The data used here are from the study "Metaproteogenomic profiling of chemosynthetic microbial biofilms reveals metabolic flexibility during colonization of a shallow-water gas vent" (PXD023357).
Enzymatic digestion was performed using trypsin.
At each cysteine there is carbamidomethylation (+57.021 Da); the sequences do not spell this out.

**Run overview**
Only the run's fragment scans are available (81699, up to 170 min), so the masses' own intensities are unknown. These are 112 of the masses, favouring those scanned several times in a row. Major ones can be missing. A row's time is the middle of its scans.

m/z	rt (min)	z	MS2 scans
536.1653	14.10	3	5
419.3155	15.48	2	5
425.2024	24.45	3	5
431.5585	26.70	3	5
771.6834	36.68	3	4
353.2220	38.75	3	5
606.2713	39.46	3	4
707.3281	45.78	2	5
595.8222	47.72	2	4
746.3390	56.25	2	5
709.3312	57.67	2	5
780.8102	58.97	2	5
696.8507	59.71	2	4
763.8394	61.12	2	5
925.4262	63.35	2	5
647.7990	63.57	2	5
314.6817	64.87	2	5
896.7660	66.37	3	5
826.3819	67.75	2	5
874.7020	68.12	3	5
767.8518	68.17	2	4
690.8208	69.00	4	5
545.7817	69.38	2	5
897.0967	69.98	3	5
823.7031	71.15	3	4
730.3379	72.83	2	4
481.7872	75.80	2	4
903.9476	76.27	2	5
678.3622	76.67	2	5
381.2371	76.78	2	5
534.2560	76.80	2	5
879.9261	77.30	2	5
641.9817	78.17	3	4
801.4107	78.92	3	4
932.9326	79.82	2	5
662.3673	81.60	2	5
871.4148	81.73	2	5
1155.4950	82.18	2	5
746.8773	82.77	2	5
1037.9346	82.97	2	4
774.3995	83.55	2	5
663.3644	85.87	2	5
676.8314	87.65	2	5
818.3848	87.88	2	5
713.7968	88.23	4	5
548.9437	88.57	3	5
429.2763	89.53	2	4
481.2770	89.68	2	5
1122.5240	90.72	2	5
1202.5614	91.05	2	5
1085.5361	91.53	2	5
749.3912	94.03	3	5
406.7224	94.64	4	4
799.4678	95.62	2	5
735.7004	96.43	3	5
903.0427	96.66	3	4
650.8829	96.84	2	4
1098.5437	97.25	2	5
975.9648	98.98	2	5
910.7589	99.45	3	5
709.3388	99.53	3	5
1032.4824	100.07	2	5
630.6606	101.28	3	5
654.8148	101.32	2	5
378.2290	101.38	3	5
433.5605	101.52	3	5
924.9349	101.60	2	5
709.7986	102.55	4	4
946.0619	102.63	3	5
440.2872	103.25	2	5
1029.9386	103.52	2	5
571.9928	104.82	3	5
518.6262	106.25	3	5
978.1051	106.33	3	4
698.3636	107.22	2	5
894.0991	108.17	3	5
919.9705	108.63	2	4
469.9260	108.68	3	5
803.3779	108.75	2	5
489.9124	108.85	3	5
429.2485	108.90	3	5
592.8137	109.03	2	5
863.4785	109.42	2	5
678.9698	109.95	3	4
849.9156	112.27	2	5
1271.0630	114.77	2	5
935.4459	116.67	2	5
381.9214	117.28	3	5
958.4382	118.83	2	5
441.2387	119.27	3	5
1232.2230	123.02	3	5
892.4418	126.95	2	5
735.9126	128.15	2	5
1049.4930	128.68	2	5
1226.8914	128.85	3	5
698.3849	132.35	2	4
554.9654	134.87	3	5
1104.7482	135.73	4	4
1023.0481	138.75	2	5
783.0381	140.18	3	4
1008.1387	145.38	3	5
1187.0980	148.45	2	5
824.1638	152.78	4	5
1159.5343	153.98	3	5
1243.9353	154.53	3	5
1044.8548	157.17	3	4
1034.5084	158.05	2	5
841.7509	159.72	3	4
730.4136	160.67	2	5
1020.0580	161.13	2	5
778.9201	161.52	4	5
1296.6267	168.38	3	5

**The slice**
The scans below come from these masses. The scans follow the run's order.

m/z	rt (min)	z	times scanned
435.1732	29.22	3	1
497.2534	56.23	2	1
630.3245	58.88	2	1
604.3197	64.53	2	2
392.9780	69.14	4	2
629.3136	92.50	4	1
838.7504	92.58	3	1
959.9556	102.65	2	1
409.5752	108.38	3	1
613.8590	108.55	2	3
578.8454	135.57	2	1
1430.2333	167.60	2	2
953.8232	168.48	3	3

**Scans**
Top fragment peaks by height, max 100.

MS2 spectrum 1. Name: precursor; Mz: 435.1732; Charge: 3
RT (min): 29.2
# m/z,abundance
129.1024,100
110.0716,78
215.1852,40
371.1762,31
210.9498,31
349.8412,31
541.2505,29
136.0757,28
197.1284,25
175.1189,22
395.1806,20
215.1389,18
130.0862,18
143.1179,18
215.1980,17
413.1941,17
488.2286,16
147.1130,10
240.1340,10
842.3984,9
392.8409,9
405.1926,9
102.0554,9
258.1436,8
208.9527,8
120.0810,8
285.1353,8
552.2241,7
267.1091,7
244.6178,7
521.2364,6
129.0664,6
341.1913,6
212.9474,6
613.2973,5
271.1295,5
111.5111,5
Possible peptides: no reliable match

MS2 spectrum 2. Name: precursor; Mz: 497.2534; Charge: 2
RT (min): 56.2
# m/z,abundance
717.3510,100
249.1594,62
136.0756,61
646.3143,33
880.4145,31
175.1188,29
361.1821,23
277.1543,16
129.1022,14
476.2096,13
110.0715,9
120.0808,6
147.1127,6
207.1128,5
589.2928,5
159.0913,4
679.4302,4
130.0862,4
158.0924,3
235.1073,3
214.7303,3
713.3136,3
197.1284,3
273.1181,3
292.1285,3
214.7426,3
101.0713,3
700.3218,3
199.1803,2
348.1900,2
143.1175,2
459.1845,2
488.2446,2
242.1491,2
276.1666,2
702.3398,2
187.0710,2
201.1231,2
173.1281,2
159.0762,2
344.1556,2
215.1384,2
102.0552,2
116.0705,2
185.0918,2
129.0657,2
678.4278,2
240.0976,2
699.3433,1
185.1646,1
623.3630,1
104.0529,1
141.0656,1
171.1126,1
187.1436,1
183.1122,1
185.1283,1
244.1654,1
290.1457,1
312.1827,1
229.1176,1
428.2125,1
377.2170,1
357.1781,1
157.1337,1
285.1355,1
Possible peptides:
1) IYAGIDADR (confidence 0.99)
Fragment annotation: 101.07 = int. AG-CO, 129.07 = int. AG, 136.08 = immonium Y, 143.12 = int. GI-CO, 158.09 = y1-NH3, 159.08 = int. DA-CO, 171.11 = int. GI, 175.12 = y1, 187.07 = int. DA, 201.12 = int. ID-CO, 207.11 = int. YA-CO, 229.12 = int. ID, 235.11 = int. YA, 242.15 = int. AGI, 249.16 = a2, 273.12 = y2-NH3, 277.15 = b2, 290.15 = y2, 292.13 = int. YAG, 344.16 = y3-NH3, 348.19 = b3, 357.18 = int. AGID, 361.18 = y3, 459.18 = y4-NH3, 476.21 = y4, 488.24 = precursor-H2O++, 589.29 = y5, 646.31 = y6, 699.34 = y7-H2O, 700.32 = y7-NH3, 717.35 = y7, 880.41 = y8

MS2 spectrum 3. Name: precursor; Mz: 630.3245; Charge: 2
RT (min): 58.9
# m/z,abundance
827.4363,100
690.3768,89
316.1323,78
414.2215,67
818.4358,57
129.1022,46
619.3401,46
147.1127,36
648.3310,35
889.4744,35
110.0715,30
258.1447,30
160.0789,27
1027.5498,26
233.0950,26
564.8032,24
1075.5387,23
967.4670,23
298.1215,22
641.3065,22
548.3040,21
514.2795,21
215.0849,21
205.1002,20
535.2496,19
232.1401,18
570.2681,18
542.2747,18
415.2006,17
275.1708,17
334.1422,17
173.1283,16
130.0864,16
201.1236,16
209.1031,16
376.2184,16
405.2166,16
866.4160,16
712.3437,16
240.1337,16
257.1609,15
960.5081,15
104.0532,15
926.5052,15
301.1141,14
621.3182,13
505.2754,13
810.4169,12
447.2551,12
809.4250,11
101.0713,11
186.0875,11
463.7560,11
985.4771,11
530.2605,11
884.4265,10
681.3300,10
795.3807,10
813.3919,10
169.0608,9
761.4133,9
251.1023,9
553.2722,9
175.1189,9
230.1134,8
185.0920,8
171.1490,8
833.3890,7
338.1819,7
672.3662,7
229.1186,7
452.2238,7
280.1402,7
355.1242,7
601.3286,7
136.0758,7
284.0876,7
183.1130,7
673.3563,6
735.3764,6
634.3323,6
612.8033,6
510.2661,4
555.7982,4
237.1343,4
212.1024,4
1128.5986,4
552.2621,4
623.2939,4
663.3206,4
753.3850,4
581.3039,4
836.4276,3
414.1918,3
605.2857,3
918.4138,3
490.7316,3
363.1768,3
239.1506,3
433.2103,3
Possible peptides:
1) MTTVHAATATQK (confidence 0.99)
Fragment annotation: 101.07 = immonium Q, 104.05 = immonium M, 110.07 = immonium H, 129.10 = y1-H2O, 130.09 = y1-NH3, 147.11 = y1, 173.13 = int. TV-CO, 183.11 = int. TV-H2O, 201.12 = int. TV, 205.10 = a2, 209.10 = int. HA, 212.10 = int. TQ-H2O, 215.08 = b2-H2O, 230.11 = int. TQ, 233.10 = b2, 237.13 = int. VH, 257.16 = y2-H2O, 258.14 = y2-NH3, 275.17 = y2, 280.14 = int. HAA, 316.13 = b3-H2O, 334.14 = b3, 338.18 = int. TVH, 376.22 = y3, 405.22 = y8-H2O++, 414.22 = y8++, 415.20 = b4-H2O, 433.21 = b4, 447.26 = y4, 463.76 = y9++, 505.28 = y10-H2O++, 514.28 = y10++, 542.27 = a5, 548.30 = y5, 552.26 = b5-H2O, 555.80 = y11-H2O++, 564.80 = y11++, 570.27 = b5, 601.33 = y6-H2O, 619.34 = y6, 621.32 = precursor-H2O++, 623.29 = b6-H2O, 641.31 = b6, 672.37 = y7-H2O, 673.36 = y7-NH3, 690.38 = y7, 712.34 = b7, 795.38 = b8-H2O, 809.43 = y8-H2O, 810.42 = y8-NH3, 813.39 = b8, 827.44 = y8, 866.42 = b9-H2O, 884.43 = b9, 926.51 = y9, 967.47 = b10-H2O, 985.48 = b10, 1027.55 = y10, 1128.60 = y11

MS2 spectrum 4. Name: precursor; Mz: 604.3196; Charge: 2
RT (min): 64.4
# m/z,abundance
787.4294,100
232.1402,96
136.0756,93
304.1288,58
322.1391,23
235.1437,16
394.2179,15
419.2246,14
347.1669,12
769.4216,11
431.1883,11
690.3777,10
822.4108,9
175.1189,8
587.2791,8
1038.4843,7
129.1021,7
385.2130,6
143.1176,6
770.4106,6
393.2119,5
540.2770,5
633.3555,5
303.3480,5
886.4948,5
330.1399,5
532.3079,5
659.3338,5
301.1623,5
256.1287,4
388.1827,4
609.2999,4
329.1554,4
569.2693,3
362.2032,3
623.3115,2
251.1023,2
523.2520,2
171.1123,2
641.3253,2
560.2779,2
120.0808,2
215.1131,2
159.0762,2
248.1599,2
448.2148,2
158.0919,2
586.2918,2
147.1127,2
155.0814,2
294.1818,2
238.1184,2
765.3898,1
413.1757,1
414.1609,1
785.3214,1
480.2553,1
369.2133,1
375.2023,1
Possible peptides:
1) ASYVPGTLGNTK (confidence 0.99)
Fragment annotation: 129.10 = y1-H2O, 136.08 = immonium Y, 143.12 = int. LG-CO, 147.11 = y1, 155.08 = int. PG, 159.08 = b2, 171.11 = int. LG, 238.12 = int. PGT-H2O, 248.16 = y2, 251.10 = int. SY, 256.13 = int. PGT, 304.13 = b3-H2O, 322.14 = b3, 362.20 = y3, 369.21 = int. PGTL, 385.21 = y8-H2O++, 394.22 = y8++, 419.22 = y4, 532.31 = y5, 540.28 = int. PGTLGN, 633.36 = y6, 690.38 = y7, 769.42 = y8-H2O, 787.43 = y8, 886.49 = y9

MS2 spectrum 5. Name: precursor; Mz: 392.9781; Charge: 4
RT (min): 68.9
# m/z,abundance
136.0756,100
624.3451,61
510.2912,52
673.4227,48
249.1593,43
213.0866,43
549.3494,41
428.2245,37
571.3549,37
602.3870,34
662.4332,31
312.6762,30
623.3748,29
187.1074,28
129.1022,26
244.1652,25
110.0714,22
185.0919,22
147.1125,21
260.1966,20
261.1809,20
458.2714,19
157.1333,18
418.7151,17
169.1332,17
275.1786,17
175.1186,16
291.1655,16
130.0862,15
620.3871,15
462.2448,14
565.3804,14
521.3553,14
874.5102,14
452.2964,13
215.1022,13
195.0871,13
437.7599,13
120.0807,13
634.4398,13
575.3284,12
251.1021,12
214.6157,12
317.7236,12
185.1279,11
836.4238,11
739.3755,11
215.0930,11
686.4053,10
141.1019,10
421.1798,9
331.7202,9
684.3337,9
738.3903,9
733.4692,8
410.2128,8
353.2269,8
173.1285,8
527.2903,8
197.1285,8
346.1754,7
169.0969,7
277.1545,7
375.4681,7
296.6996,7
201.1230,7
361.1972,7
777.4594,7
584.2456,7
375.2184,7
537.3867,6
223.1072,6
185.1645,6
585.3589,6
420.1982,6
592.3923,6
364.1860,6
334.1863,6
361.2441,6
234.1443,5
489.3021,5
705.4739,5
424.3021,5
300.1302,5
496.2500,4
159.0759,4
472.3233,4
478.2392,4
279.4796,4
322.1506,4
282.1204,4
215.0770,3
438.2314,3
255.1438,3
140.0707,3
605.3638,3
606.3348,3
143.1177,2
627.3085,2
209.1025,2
Possible peptides:
1) APVRPVLPDPVHGSK (confidence 0.99)
Fragment annotation: 110.07 = immonium H, 129.10 = y1-H2O, 130.09 = y1-NH3, 141.10 = a2, 147.11 = y1, 169.10 = b2, 214.62 = y4++, 234.14 = y2, 255.14 = y5-H2O++, 279.48 = y8+++, 282.12 = int. HGS, 291.17 = y3, 312.68 = y6++, 334.19 = int. PVH, 353.23 = int. PVR, 375.22 = y14++++, 375.47 = y14++++ isotope, 410.21 = y4-H2O, 418.72 = y8++, 428.22 = y4, 452.30 = int. VRPV, 478.24 = int. PVHGS, 527.29 = y5, 549.35 = int. PVRPV, 592.39 = a6, 606.33 = y6-H2O, 620.39 = b6, 624.35 = y6, 662.43 = int. PVRPVL, 705.47 = a7, 733.47 = b7, 739.38 = y7, 836.42 = y8

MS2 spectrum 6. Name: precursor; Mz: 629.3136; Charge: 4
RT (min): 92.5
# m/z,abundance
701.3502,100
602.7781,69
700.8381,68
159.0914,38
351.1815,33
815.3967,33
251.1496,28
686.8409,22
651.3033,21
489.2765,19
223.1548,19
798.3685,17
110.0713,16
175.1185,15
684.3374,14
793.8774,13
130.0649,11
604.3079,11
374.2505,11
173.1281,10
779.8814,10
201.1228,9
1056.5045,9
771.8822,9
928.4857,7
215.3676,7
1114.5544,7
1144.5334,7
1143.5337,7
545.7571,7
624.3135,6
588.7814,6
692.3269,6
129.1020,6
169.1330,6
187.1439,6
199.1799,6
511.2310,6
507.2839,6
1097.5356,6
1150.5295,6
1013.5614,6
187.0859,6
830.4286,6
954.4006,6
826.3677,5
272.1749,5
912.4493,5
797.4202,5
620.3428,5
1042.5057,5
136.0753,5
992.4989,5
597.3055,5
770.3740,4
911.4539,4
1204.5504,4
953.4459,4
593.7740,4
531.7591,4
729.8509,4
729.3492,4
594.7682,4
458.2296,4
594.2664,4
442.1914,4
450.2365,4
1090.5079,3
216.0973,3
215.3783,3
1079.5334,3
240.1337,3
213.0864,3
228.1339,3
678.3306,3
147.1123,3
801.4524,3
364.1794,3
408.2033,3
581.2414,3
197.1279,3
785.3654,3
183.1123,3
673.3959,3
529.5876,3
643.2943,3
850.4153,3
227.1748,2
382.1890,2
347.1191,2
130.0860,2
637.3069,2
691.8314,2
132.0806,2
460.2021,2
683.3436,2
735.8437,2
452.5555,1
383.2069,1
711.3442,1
Possible peptides:
1) HLMEISQNHNPVWINPDDAKR (confidence 0.99)
Fragment annotation: 110.07 = immonium H, 159.09 = immonium W, 169.13 = int. PV-CO, 173.13 = int. IS-CO, 175.12 = y1, 183.11 = int. IS-H2O, 197.13 = int. PV, 201.12 = int. IS, 213.09 = int. PD, 216.10 = int. SQ, 223.15 = a2, 228.13 = int. IN, 251.15 = b2, 351.18 = y6++, 374.25 = y3, 382.19 = b3, 383.21 = int. PVW, 408.20 = y7++, 489.28 = y4, 511.23 = b4, 529.59 = b13+++, 545.76 = b9++, 593.77 = b10-H2O++, 594.27 = b10-NH3++, 594.77 = b10-NH3++ isotope, 602.78 = b10++, 604.31 = y5, 624.31 = b5, 651.30 = b11++, 683.34 = y6-H2O, 691.83 = b12-H2O++, 692.33 = b12-NH3++, 700.84 = b12++, 701.35 = y6, 711.34 = b6, 785.37 = b13-NH3++, 793.88 = b13++, 798.37 = y7-NH3, 815.40 = y7, 850.42 = b14++, 911.45 = y8-NH3, 912.45 = y8-NH3 isotope, 928.49 = y8, 953.45 = b8, 1090.51 = b9, 1097.54 = y9-NH3, 1114.55 = y9, 1204.55 = b10

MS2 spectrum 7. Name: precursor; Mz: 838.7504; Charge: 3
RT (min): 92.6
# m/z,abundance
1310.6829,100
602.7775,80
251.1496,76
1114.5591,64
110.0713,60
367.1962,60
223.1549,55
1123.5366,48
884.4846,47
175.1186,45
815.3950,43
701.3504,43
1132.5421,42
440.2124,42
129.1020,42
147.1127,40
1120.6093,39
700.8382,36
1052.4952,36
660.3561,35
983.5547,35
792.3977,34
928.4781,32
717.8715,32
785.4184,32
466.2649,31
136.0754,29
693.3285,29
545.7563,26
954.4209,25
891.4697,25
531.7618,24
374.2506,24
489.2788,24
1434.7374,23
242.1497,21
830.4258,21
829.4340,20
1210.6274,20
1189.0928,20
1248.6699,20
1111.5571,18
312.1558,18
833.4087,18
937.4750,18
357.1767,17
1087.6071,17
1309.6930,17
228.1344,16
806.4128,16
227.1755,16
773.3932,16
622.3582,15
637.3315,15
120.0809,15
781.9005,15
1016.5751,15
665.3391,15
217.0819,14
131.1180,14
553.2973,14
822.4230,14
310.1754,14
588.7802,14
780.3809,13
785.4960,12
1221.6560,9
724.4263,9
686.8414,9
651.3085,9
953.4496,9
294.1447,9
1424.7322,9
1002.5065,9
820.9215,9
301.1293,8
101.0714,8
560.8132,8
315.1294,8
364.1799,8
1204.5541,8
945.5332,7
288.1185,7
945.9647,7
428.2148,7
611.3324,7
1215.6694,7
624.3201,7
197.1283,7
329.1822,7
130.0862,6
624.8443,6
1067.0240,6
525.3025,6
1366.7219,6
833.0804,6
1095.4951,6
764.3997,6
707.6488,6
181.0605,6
Same neutral mass as scan 6, in a different charge state and at about the same time. Recurring here: that scan's b12++, y1, y3, y4, y6, y7, y8 and y9.
Possible peptides:
1) HLMEISQNHNPVWINPDDAKR (confidence 0.99)
Fragment annotation: 101.07 = immonium Q, 110.07 = immonium H, 175.12 = y1, 197.13 = int. PV, 223.15 = a2, 228.13 = int. IN, 251.15 = b2, 294.14 = y5-NH3++, 329.18 = int. ISQ, 364.18 = b3-H2O, 374.25 = y3, 440.21 = int. INPD, 489.28 = y4, 545.76 = b9++, 602.78 = b10++, 624.32 = b5, 651.31 = b11++, 693.33 = b6-H2O, 700.84 = b12++, 701.35 = y6, 815.40 = y7, 833.08 = precursor-NH3+++, 833.41 = precursor-NH3+++ isotope, 928.48 = y8, 945.96 = y16++, 953.45 = b8, 1002.51 = y17++, 1067.02 = y18++, 1114.56 = y9, 1123.54 = y19-H2O++, 1132.54 = y19++, 1189.09 = y20++, 1204.55 = b10, 1310.68 = y11, 1424.73 = y12

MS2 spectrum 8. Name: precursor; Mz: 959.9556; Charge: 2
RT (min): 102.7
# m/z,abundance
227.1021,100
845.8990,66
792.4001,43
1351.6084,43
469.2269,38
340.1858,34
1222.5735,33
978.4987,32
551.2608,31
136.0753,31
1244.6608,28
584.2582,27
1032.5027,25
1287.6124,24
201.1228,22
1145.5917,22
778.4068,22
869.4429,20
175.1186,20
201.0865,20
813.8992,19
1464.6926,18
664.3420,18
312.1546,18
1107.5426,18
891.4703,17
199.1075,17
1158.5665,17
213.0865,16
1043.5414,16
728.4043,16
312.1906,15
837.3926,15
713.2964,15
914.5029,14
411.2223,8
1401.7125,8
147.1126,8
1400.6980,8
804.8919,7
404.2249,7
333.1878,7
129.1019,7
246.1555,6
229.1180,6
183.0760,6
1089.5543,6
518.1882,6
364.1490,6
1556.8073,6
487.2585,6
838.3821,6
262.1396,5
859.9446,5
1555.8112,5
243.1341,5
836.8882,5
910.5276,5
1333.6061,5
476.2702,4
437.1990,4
Possible peptides:
1) EVPEIEDESVQIM(ox)ASAR (confidence 0.90)
Fragment annotation: 175.12 = y1, 201.12 = a2, 229.12 = b2, 246.16 = y2, 333.19 = y3, 340.19 = int. PEI, 404.22 = y4, 437.20 = b4-H2O, 469.23 = int. PEIE, 487.26 = y5-CH4SO, 551.26 = y5, 584.26 = int. PEIED, 664.34 = y6, 713.30 = int. PEIEDE, 728.40 = y7-CH4SO, 792.40 = y7, 813.90 = y15-CH4SO++, 836.89 = y15-H2O++, 837.39 = y15-NH3++, 845.90 = y15++, 891.47 = y8, 914.50 = y9-CH4SO, 978.50 = y9, 1043.54 = y10-CH4SO, 1107.54 = y10, 1158.57 = y11-CH4SO, 1222.57 = y11, 1287.61 = y12-CH4SO, 1333.61 = y12-H2O, 1351.61 = y12, 1400.70 = y13-CH4SO, 1401.71 = y13-CH4SO isotope, 1464.69 = y13

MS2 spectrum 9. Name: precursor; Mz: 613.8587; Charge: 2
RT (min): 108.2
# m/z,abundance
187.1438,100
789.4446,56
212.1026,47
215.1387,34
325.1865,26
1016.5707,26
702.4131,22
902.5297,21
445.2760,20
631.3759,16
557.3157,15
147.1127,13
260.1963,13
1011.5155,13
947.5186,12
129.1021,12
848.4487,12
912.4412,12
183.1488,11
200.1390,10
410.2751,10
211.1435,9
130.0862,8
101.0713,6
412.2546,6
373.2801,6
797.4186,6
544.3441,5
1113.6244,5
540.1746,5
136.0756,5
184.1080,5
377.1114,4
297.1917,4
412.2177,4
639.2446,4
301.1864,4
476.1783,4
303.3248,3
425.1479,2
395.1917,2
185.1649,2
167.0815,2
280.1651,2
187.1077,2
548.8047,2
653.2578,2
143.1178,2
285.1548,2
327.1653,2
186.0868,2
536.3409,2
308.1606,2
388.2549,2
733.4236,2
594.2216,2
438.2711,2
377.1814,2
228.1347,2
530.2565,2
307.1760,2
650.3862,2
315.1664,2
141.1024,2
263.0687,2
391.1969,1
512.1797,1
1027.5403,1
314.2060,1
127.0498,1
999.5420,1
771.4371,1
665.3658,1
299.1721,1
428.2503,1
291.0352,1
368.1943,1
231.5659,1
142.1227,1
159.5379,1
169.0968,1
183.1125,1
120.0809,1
Possible peptides:
1) LPNISASVGQLK (confidence 0.99)
Fragment annotation: 101.07 = immonium Q, 129.10 = y1-H2O, 130.09 = y1-NH3, 147.11 = y1, 169.10 = int. SV-H2O, 183.15 = a2, 184.11 = int. PN-CO, 186.09 = int. GQ, 187.11 = int. SV, 200.14 = int. NI-CO, 211.14 = b2, 212.10 = int. PN, 228.13 = int. NI, 260.20 = y2, 285.15 = int. VGQ, 297.19 = a3, 299.17 = int. GQL, 307.18 = b3-H2O, 308.16 = b3-NH3, 315.17 = int. NIS, 325.19 = b3, 388.25 = y3, 410.28 = a4, 412.22 = int. PNIS, 428.25 = y4-NH3, 438.27 = b4, 445.28 = y4, 544.34 = y5, 548.80 = y11-NH3++, 557.32 = y11++, 631.38 = y6, 665.37 = b7-H2O, 702.41 = y7, 771.44 = y8-H2O, 789.44 = y8, 902.53 = y9, 999.54 = y10-NH3, 1016.57 = y10, 1113.62 = y11
Likely interfering peptide: TLVDM(ox)NYLLK, 2+, precursor 613.33. Ions: 215.14 = b2, 314.21 = b3, 373.28 = y3, 536.34 = y4, 650.39 = y5, 797.42 = y6, 1011.52 = y8

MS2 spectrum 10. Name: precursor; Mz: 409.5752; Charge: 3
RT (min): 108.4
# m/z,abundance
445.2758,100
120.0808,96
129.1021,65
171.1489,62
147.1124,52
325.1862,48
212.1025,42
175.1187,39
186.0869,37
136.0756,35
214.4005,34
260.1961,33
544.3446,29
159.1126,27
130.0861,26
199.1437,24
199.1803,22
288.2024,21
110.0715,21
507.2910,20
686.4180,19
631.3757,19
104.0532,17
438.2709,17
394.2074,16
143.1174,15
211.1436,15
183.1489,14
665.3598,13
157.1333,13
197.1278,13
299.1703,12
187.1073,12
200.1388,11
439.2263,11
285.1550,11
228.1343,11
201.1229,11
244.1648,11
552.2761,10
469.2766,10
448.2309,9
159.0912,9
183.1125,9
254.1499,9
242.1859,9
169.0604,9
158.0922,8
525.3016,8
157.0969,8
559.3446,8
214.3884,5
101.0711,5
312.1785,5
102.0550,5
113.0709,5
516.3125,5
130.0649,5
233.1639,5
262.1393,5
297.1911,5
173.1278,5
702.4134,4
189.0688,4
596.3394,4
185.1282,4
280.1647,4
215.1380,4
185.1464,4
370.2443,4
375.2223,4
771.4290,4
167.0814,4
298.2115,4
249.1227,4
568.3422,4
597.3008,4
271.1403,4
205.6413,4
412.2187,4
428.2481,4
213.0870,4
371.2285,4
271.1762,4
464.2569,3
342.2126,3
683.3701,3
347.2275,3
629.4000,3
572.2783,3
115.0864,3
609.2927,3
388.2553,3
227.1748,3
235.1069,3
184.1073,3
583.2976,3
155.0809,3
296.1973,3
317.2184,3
Same neutral mass as scan 9, in a different charge state and at about the same time. Recurring here: that scan's b4, y1, y2, y3, y4, y5, y6 and y7.
Possible peptides:
1) LPNISASVGQLK (confidence 0.99)
Fragment annotation: 101.07 = immonium Q, 129.10 = y1-H2O, 130.09 = y1-NH3, 147.11 = y1, 183.15 = a2, 211.14 = b2, 242.19 = y2-H2O, 260.20 = y2, 285.16 = int. VGQ, 297.19 = a3, 299.17 = int. GQL, 325.19 = b3, 370.24 = y3-H2O, 371.23 = y3-NH3, 388.26 = y3, 412.22 = int. PNIS, 428.25 = y4-NH3, 438.27 = b4, 445.28 = y4, 507.29 = b5-H2O, 525.30 = b5, 544.34 = y5, 568.34 = a6, 596.34 = b6, 631.38 = y6, 665.36 = b7-H2O, 683.37 = b7, 702.41 = y7, 771.43 = y8-H2O

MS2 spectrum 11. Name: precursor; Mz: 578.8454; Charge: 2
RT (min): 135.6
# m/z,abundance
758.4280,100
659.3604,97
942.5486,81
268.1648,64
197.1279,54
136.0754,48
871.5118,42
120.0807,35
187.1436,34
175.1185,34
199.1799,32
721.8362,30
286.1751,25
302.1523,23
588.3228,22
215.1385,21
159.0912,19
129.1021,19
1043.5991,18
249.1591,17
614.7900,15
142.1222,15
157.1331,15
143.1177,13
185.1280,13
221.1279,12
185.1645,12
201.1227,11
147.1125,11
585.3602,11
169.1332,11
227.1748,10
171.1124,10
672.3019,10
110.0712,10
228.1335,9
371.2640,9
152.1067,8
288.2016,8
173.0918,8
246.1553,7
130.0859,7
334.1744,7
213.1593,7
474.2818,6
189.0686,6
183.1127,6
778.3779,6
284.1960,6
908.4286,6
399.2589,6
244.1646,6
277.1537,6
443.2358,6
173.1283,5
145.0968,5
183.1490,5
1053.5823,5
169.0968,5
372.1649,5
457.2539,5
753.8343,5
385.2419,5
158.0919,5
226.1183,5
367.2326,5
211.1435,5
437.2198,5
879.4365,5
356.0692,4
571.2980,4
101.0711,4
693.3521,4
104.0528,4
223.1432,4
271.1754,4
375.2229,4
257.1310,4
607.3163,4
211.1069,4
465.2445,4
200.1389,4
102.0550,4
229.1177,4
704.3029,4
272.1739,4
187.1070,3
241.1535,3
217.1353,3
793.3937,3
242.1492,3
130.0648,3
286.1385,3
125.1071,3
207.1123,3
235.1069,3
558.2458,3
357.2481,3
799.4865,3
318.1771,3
Possible peptides:
1) LTALVANWIR (confidence 0.99)
Fragment annotation: 143.12 = int. VA-CO, 145.10 = int. TA-CO, 157.13 = int. AL-CO, 158.09 = y1-NH3, 159.09 = immonium W, 171.11 = int. VA, 173.09 = int. TA, 175.12 = y1, 185.13 = int. AL, 185.16 = int. LV-CO, 187.14 = a2, 197.13 = b2-H2O, 213.16 = int. LV, 215.14 = b2, 268.16 = b3-H2O, 271.18 = y2-NH3, 284.20 = int. ALV, 286.18 = b3, 288.20 = y2, 371.26 = a4, 372.16 = int. ANW, 385.24 = int. TALV, 399.26 = b4, 457.25 = y3-NH3, 474.28 = y3, 571.30 = y4-NH3, 588.32 = y4, 659.36 = y5, 758.43 = y6, 871.51 = y7, 942.55 = y8, 1043.60 = y9

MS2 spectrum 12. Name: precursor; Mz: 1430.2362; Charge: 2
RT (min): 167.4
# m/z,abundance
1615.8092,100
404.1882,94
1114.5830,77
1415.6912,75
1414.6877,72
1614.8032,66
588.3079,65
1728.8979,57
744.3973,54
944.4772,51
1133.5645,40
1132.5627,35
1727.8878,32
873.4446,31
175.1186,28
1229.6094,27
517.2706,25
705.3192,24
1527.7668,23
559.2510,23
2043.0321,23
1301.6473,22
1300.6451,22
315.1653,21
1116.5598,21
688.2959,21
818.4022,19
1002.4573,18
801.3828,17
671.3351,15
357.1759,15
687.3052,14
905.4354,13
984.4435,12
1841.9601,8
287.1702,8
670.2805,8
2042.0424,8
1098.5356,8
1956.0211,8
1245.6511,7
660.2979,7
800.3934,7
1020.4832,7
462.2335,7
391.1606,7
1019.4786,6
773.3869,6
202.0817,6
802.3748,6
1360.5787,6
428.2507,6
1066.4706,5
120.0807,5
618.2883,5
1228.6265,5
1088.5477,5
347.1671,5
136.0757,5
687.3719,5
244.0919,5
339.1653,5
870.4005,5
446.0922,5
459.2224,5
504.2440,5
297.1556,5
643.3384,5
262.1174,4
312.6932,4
Possible peptides:
1) SGGLFNELSNIISINADGIAEGVAIGGDR (confidence 0.90)
Fragment annotation: 120.08 = immonium F, 175.12 = y1, 202.08 = b3, 244.09 = int. NE, 262.12 = int. FN, 287.17 = a4, 297.16 = b4-H2O, 315.17 = b4, 339.17 = int. NEL-H2O, 347.17 = y3, 357.18 = int. NEL, 391.16 = int. FNE, 404.19 = y4, 428.25 = int. LSNI, 462.23 = b5, 504.24 = int. LFNE, 517.27 = y5, 559.25 = b6-NH3, 588.31 = y6, 687.31 = b7-H2O, 687.37 = y7, 688.30 = b7-NH3, 705.32 = b7, 744.40 = y8, 800.39 = b8-H2O, 801.38 = b8-NH3, 818.40 = b8, 873.44 = y9, 905.44 = b9, 944.48 = y10, 1002.46 = b10-NH3, 1019.48 = b10, 1020.48 = b10 isotope, 1114.58 = y12, 1132.56 = b11, 1133.56 = b11 isotope, 1228.63 = b12-NH3, 1229.61 = y13, 1245.65 = b12, 1300.65 = y14, 1301.65 = y14 isotope, 1414.69 = y15, 1415.69 = y15 isotope, 1527.77 = y16, 1614.80 = y17, 1615.81 = y17 isotope, 1727.89 = y18, 1728.90 = y18 isotope, 2042.04 = y21

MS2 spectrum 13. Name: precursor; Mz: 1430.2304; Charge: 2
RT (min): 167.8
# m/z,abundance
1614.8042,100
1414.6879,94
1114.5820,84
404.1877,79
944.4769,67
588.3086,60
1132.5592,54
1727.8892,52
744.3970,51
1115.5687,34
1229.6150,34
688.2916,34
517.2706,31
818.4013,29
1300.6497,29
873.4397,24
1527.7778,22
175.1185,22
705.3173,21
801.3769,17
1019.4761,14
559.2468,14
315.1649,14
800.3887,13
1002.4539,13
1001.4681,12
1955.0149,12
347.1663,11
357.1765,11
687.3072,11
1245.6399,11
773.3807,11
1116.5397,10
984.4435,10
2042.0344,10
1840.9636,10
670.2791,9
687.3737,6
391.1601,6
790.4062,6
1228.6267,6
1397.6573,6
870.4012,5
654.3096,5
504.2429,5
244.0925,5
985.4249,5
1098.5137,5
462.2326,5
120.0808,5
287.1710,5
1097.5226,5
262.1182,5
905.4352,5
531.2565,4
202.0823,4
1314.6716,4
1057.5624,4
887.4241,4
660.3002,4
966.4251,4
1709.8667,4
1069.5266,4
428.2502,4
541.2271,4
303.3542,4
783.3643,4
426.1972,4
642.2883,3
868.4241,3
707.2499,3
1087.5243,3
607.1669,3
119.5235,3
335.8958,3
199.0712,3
Same precursor as scan 12 and at about the same time. The peaks in common include that scan's y12, y13, y14, y15, y16, y17, y18 and y21.
Possible peptides:
1) SGGLFNELSNIISINADGIAEGVAIGGDR (confidence 0.99)
Fragment annotation: 120.08 = immonium F, 175.12 = y1, 202.08 = b3, 244.09 = int. NE, 262.12 = int. FN, 287.17 = a4, 315.16 = b4, 347.17 = y3, 357.18 = int. NEL, 391.16 = int. FNE, 404.19 = y4, 428.25 = int. LSNI, 462.23 = b5, 504.24 = int. LFNE, 517.27 = y5, 559.25 = b6-NH3, 588.31 = y6, 687.31 = b7-H2O, 687.37 = y7, 688.29 = b7-NH3, 705.32 = b7, 744.40 = y8, 790.41 = a8, 800.39 = b8-H2O, 801.38 = b8-NH3, 818.40 = b8, 873.44 = y9, 887.42 = b9-H2O, 905.44 = b9, 944.48 = y10, 1001.47 = b10-H2O, 1002.45 = b10-NH3, 1019.48 = b10, 1057.56 = y11, 1114.58 = y12, 1132.56 = b11, 1228.63 = b12-NH3, 1229.62 = y13, 1245.64 = b12, 1300.65 = y14, 1314.67 = b13-H2O, 1397.66 = y15-NH3, 1414.69 = y15, 1527.78 = y16, 1614.80 = y17, 1709.87 = y18-H2O, 1727.89 = y18, 1840.96 = y19, 1955.01 = y20, 2042.03 = y21

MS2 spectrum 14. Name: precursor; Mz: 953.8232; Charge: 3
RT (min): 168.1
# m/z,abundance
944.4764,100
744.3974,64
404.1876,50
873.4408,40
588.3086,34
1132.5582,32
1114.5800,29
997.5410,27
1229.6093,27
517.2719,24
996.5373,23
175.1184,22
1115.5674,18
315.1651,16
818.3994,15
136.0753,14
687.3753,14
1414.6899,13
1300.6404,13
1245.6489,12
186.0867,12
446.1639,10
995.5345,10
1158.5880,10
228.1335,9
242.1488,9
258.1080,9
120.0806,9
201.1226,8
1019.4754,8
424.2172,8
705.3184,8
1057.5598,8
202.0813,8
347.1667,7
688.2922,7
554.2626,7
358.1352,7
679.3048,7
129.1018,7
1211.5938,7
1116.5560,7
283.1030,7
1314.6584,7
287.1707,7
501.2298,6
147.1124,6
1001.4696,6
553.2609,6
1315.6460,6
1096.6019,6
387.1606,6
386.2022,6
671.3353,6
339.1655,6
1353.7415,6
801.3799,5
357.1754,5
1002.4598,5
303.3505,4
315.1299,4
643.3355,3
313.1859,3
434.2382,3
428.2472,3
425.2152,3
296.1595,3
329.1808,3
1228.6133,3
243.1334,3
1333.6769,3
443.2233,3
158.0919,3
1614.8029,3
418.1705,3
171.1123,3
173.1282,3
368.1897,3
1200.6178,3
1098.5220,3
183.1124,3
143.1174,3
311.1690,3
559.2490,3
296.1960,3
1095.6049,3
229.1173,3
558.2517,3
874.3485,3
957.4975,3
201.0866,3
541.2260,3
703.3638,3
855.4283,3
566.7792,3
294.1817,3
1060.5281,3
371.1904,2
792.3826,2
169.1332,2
The same neutral mass as scan 13, in a different charge state and at about the same time. Recurring here: that scan's y9, y10, y11, y12, y13, y14, y15 and y17.
Possible peptides:
1) SGGLFNELSNIISINADGIAEGVAIGGDR (confidence 0.99)
Fragment annotation: 120.08 = immonium F, 143.12 = int. GL-CO, 158.09 = y1-NH3, 171.11 = int. GL, 173.13 = int. LS-CO, 175.12 = y1, 183.11 = int. LS-H2O, 186.09 = int. NA, 201.09 = int. AE, 201.12 = int. LS, 202.08 = b3, 228.13 = int. NI, 242.15 = int. GIA, 243.13 = int. EL, 258.11 = int. AEG, 287.17 = a4, 315.17 = b4, 339.17 = int. NEL-H2O, 347.17 = y3, 357.18 = int. NEL, 358.14 = int. NADG, 371.19 = int. GIAE, 386.20 = int. SINA, 387.16 = y4-NH3, 404.19 = y4, 428.25 = int. LSNI, 517.27 = y5, 559.25 = b6-NH3, 588.31 = y6, 687.38 = y7, 688.29 = b7-NH3, 705.32 = b7, 744.40 = y8, 801.38 = b8-NH3, 818.40 = b8, 855.43 = y9-H2O, 873.44 = y9, 944.48 = y10, 1001.47 = b10-H2O, 1019.48 = b10, 1057.56 = y11, 1114.58 = y12, 1132.56 = b11, 1211.59 = y13-H2O, 1228.61 = b12-NH3, 1229.61 = y13, 1245.65 = b12, 1300.64 = y14, 1314.66 = b13-H2O, 1315.65 = b13-NH3, 1414.69 = y15, 1614.80 = y17

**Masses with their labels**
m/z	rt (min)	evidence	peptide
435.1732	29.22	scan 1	no label
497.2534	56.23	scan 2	IYAGIDADR
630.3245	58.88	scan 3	MTTVHAATATQK
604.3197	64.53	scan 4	ASYVPGTLGNTK
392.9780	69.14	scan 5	APVRPVLPDPVHGSK
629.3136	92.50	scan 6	HLMEISQNHNPVWINPDDAKR
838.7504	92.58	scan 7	HLMEISQNHNPVWINPDDAKR
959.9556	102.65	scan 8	EVPEIEDESVQIM(ox)ASAR
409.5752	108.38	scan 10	LPNISASVGQLK
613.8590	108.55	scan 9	LPNISASVGQLK
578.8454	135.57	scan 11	LTALVANWIR
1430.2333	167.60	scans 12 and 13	SGGLFNELSNIISINADGIAEGVAIGGDR
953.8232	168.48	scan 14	SGGLFNELSNIISINADGIAEGVAIGGDR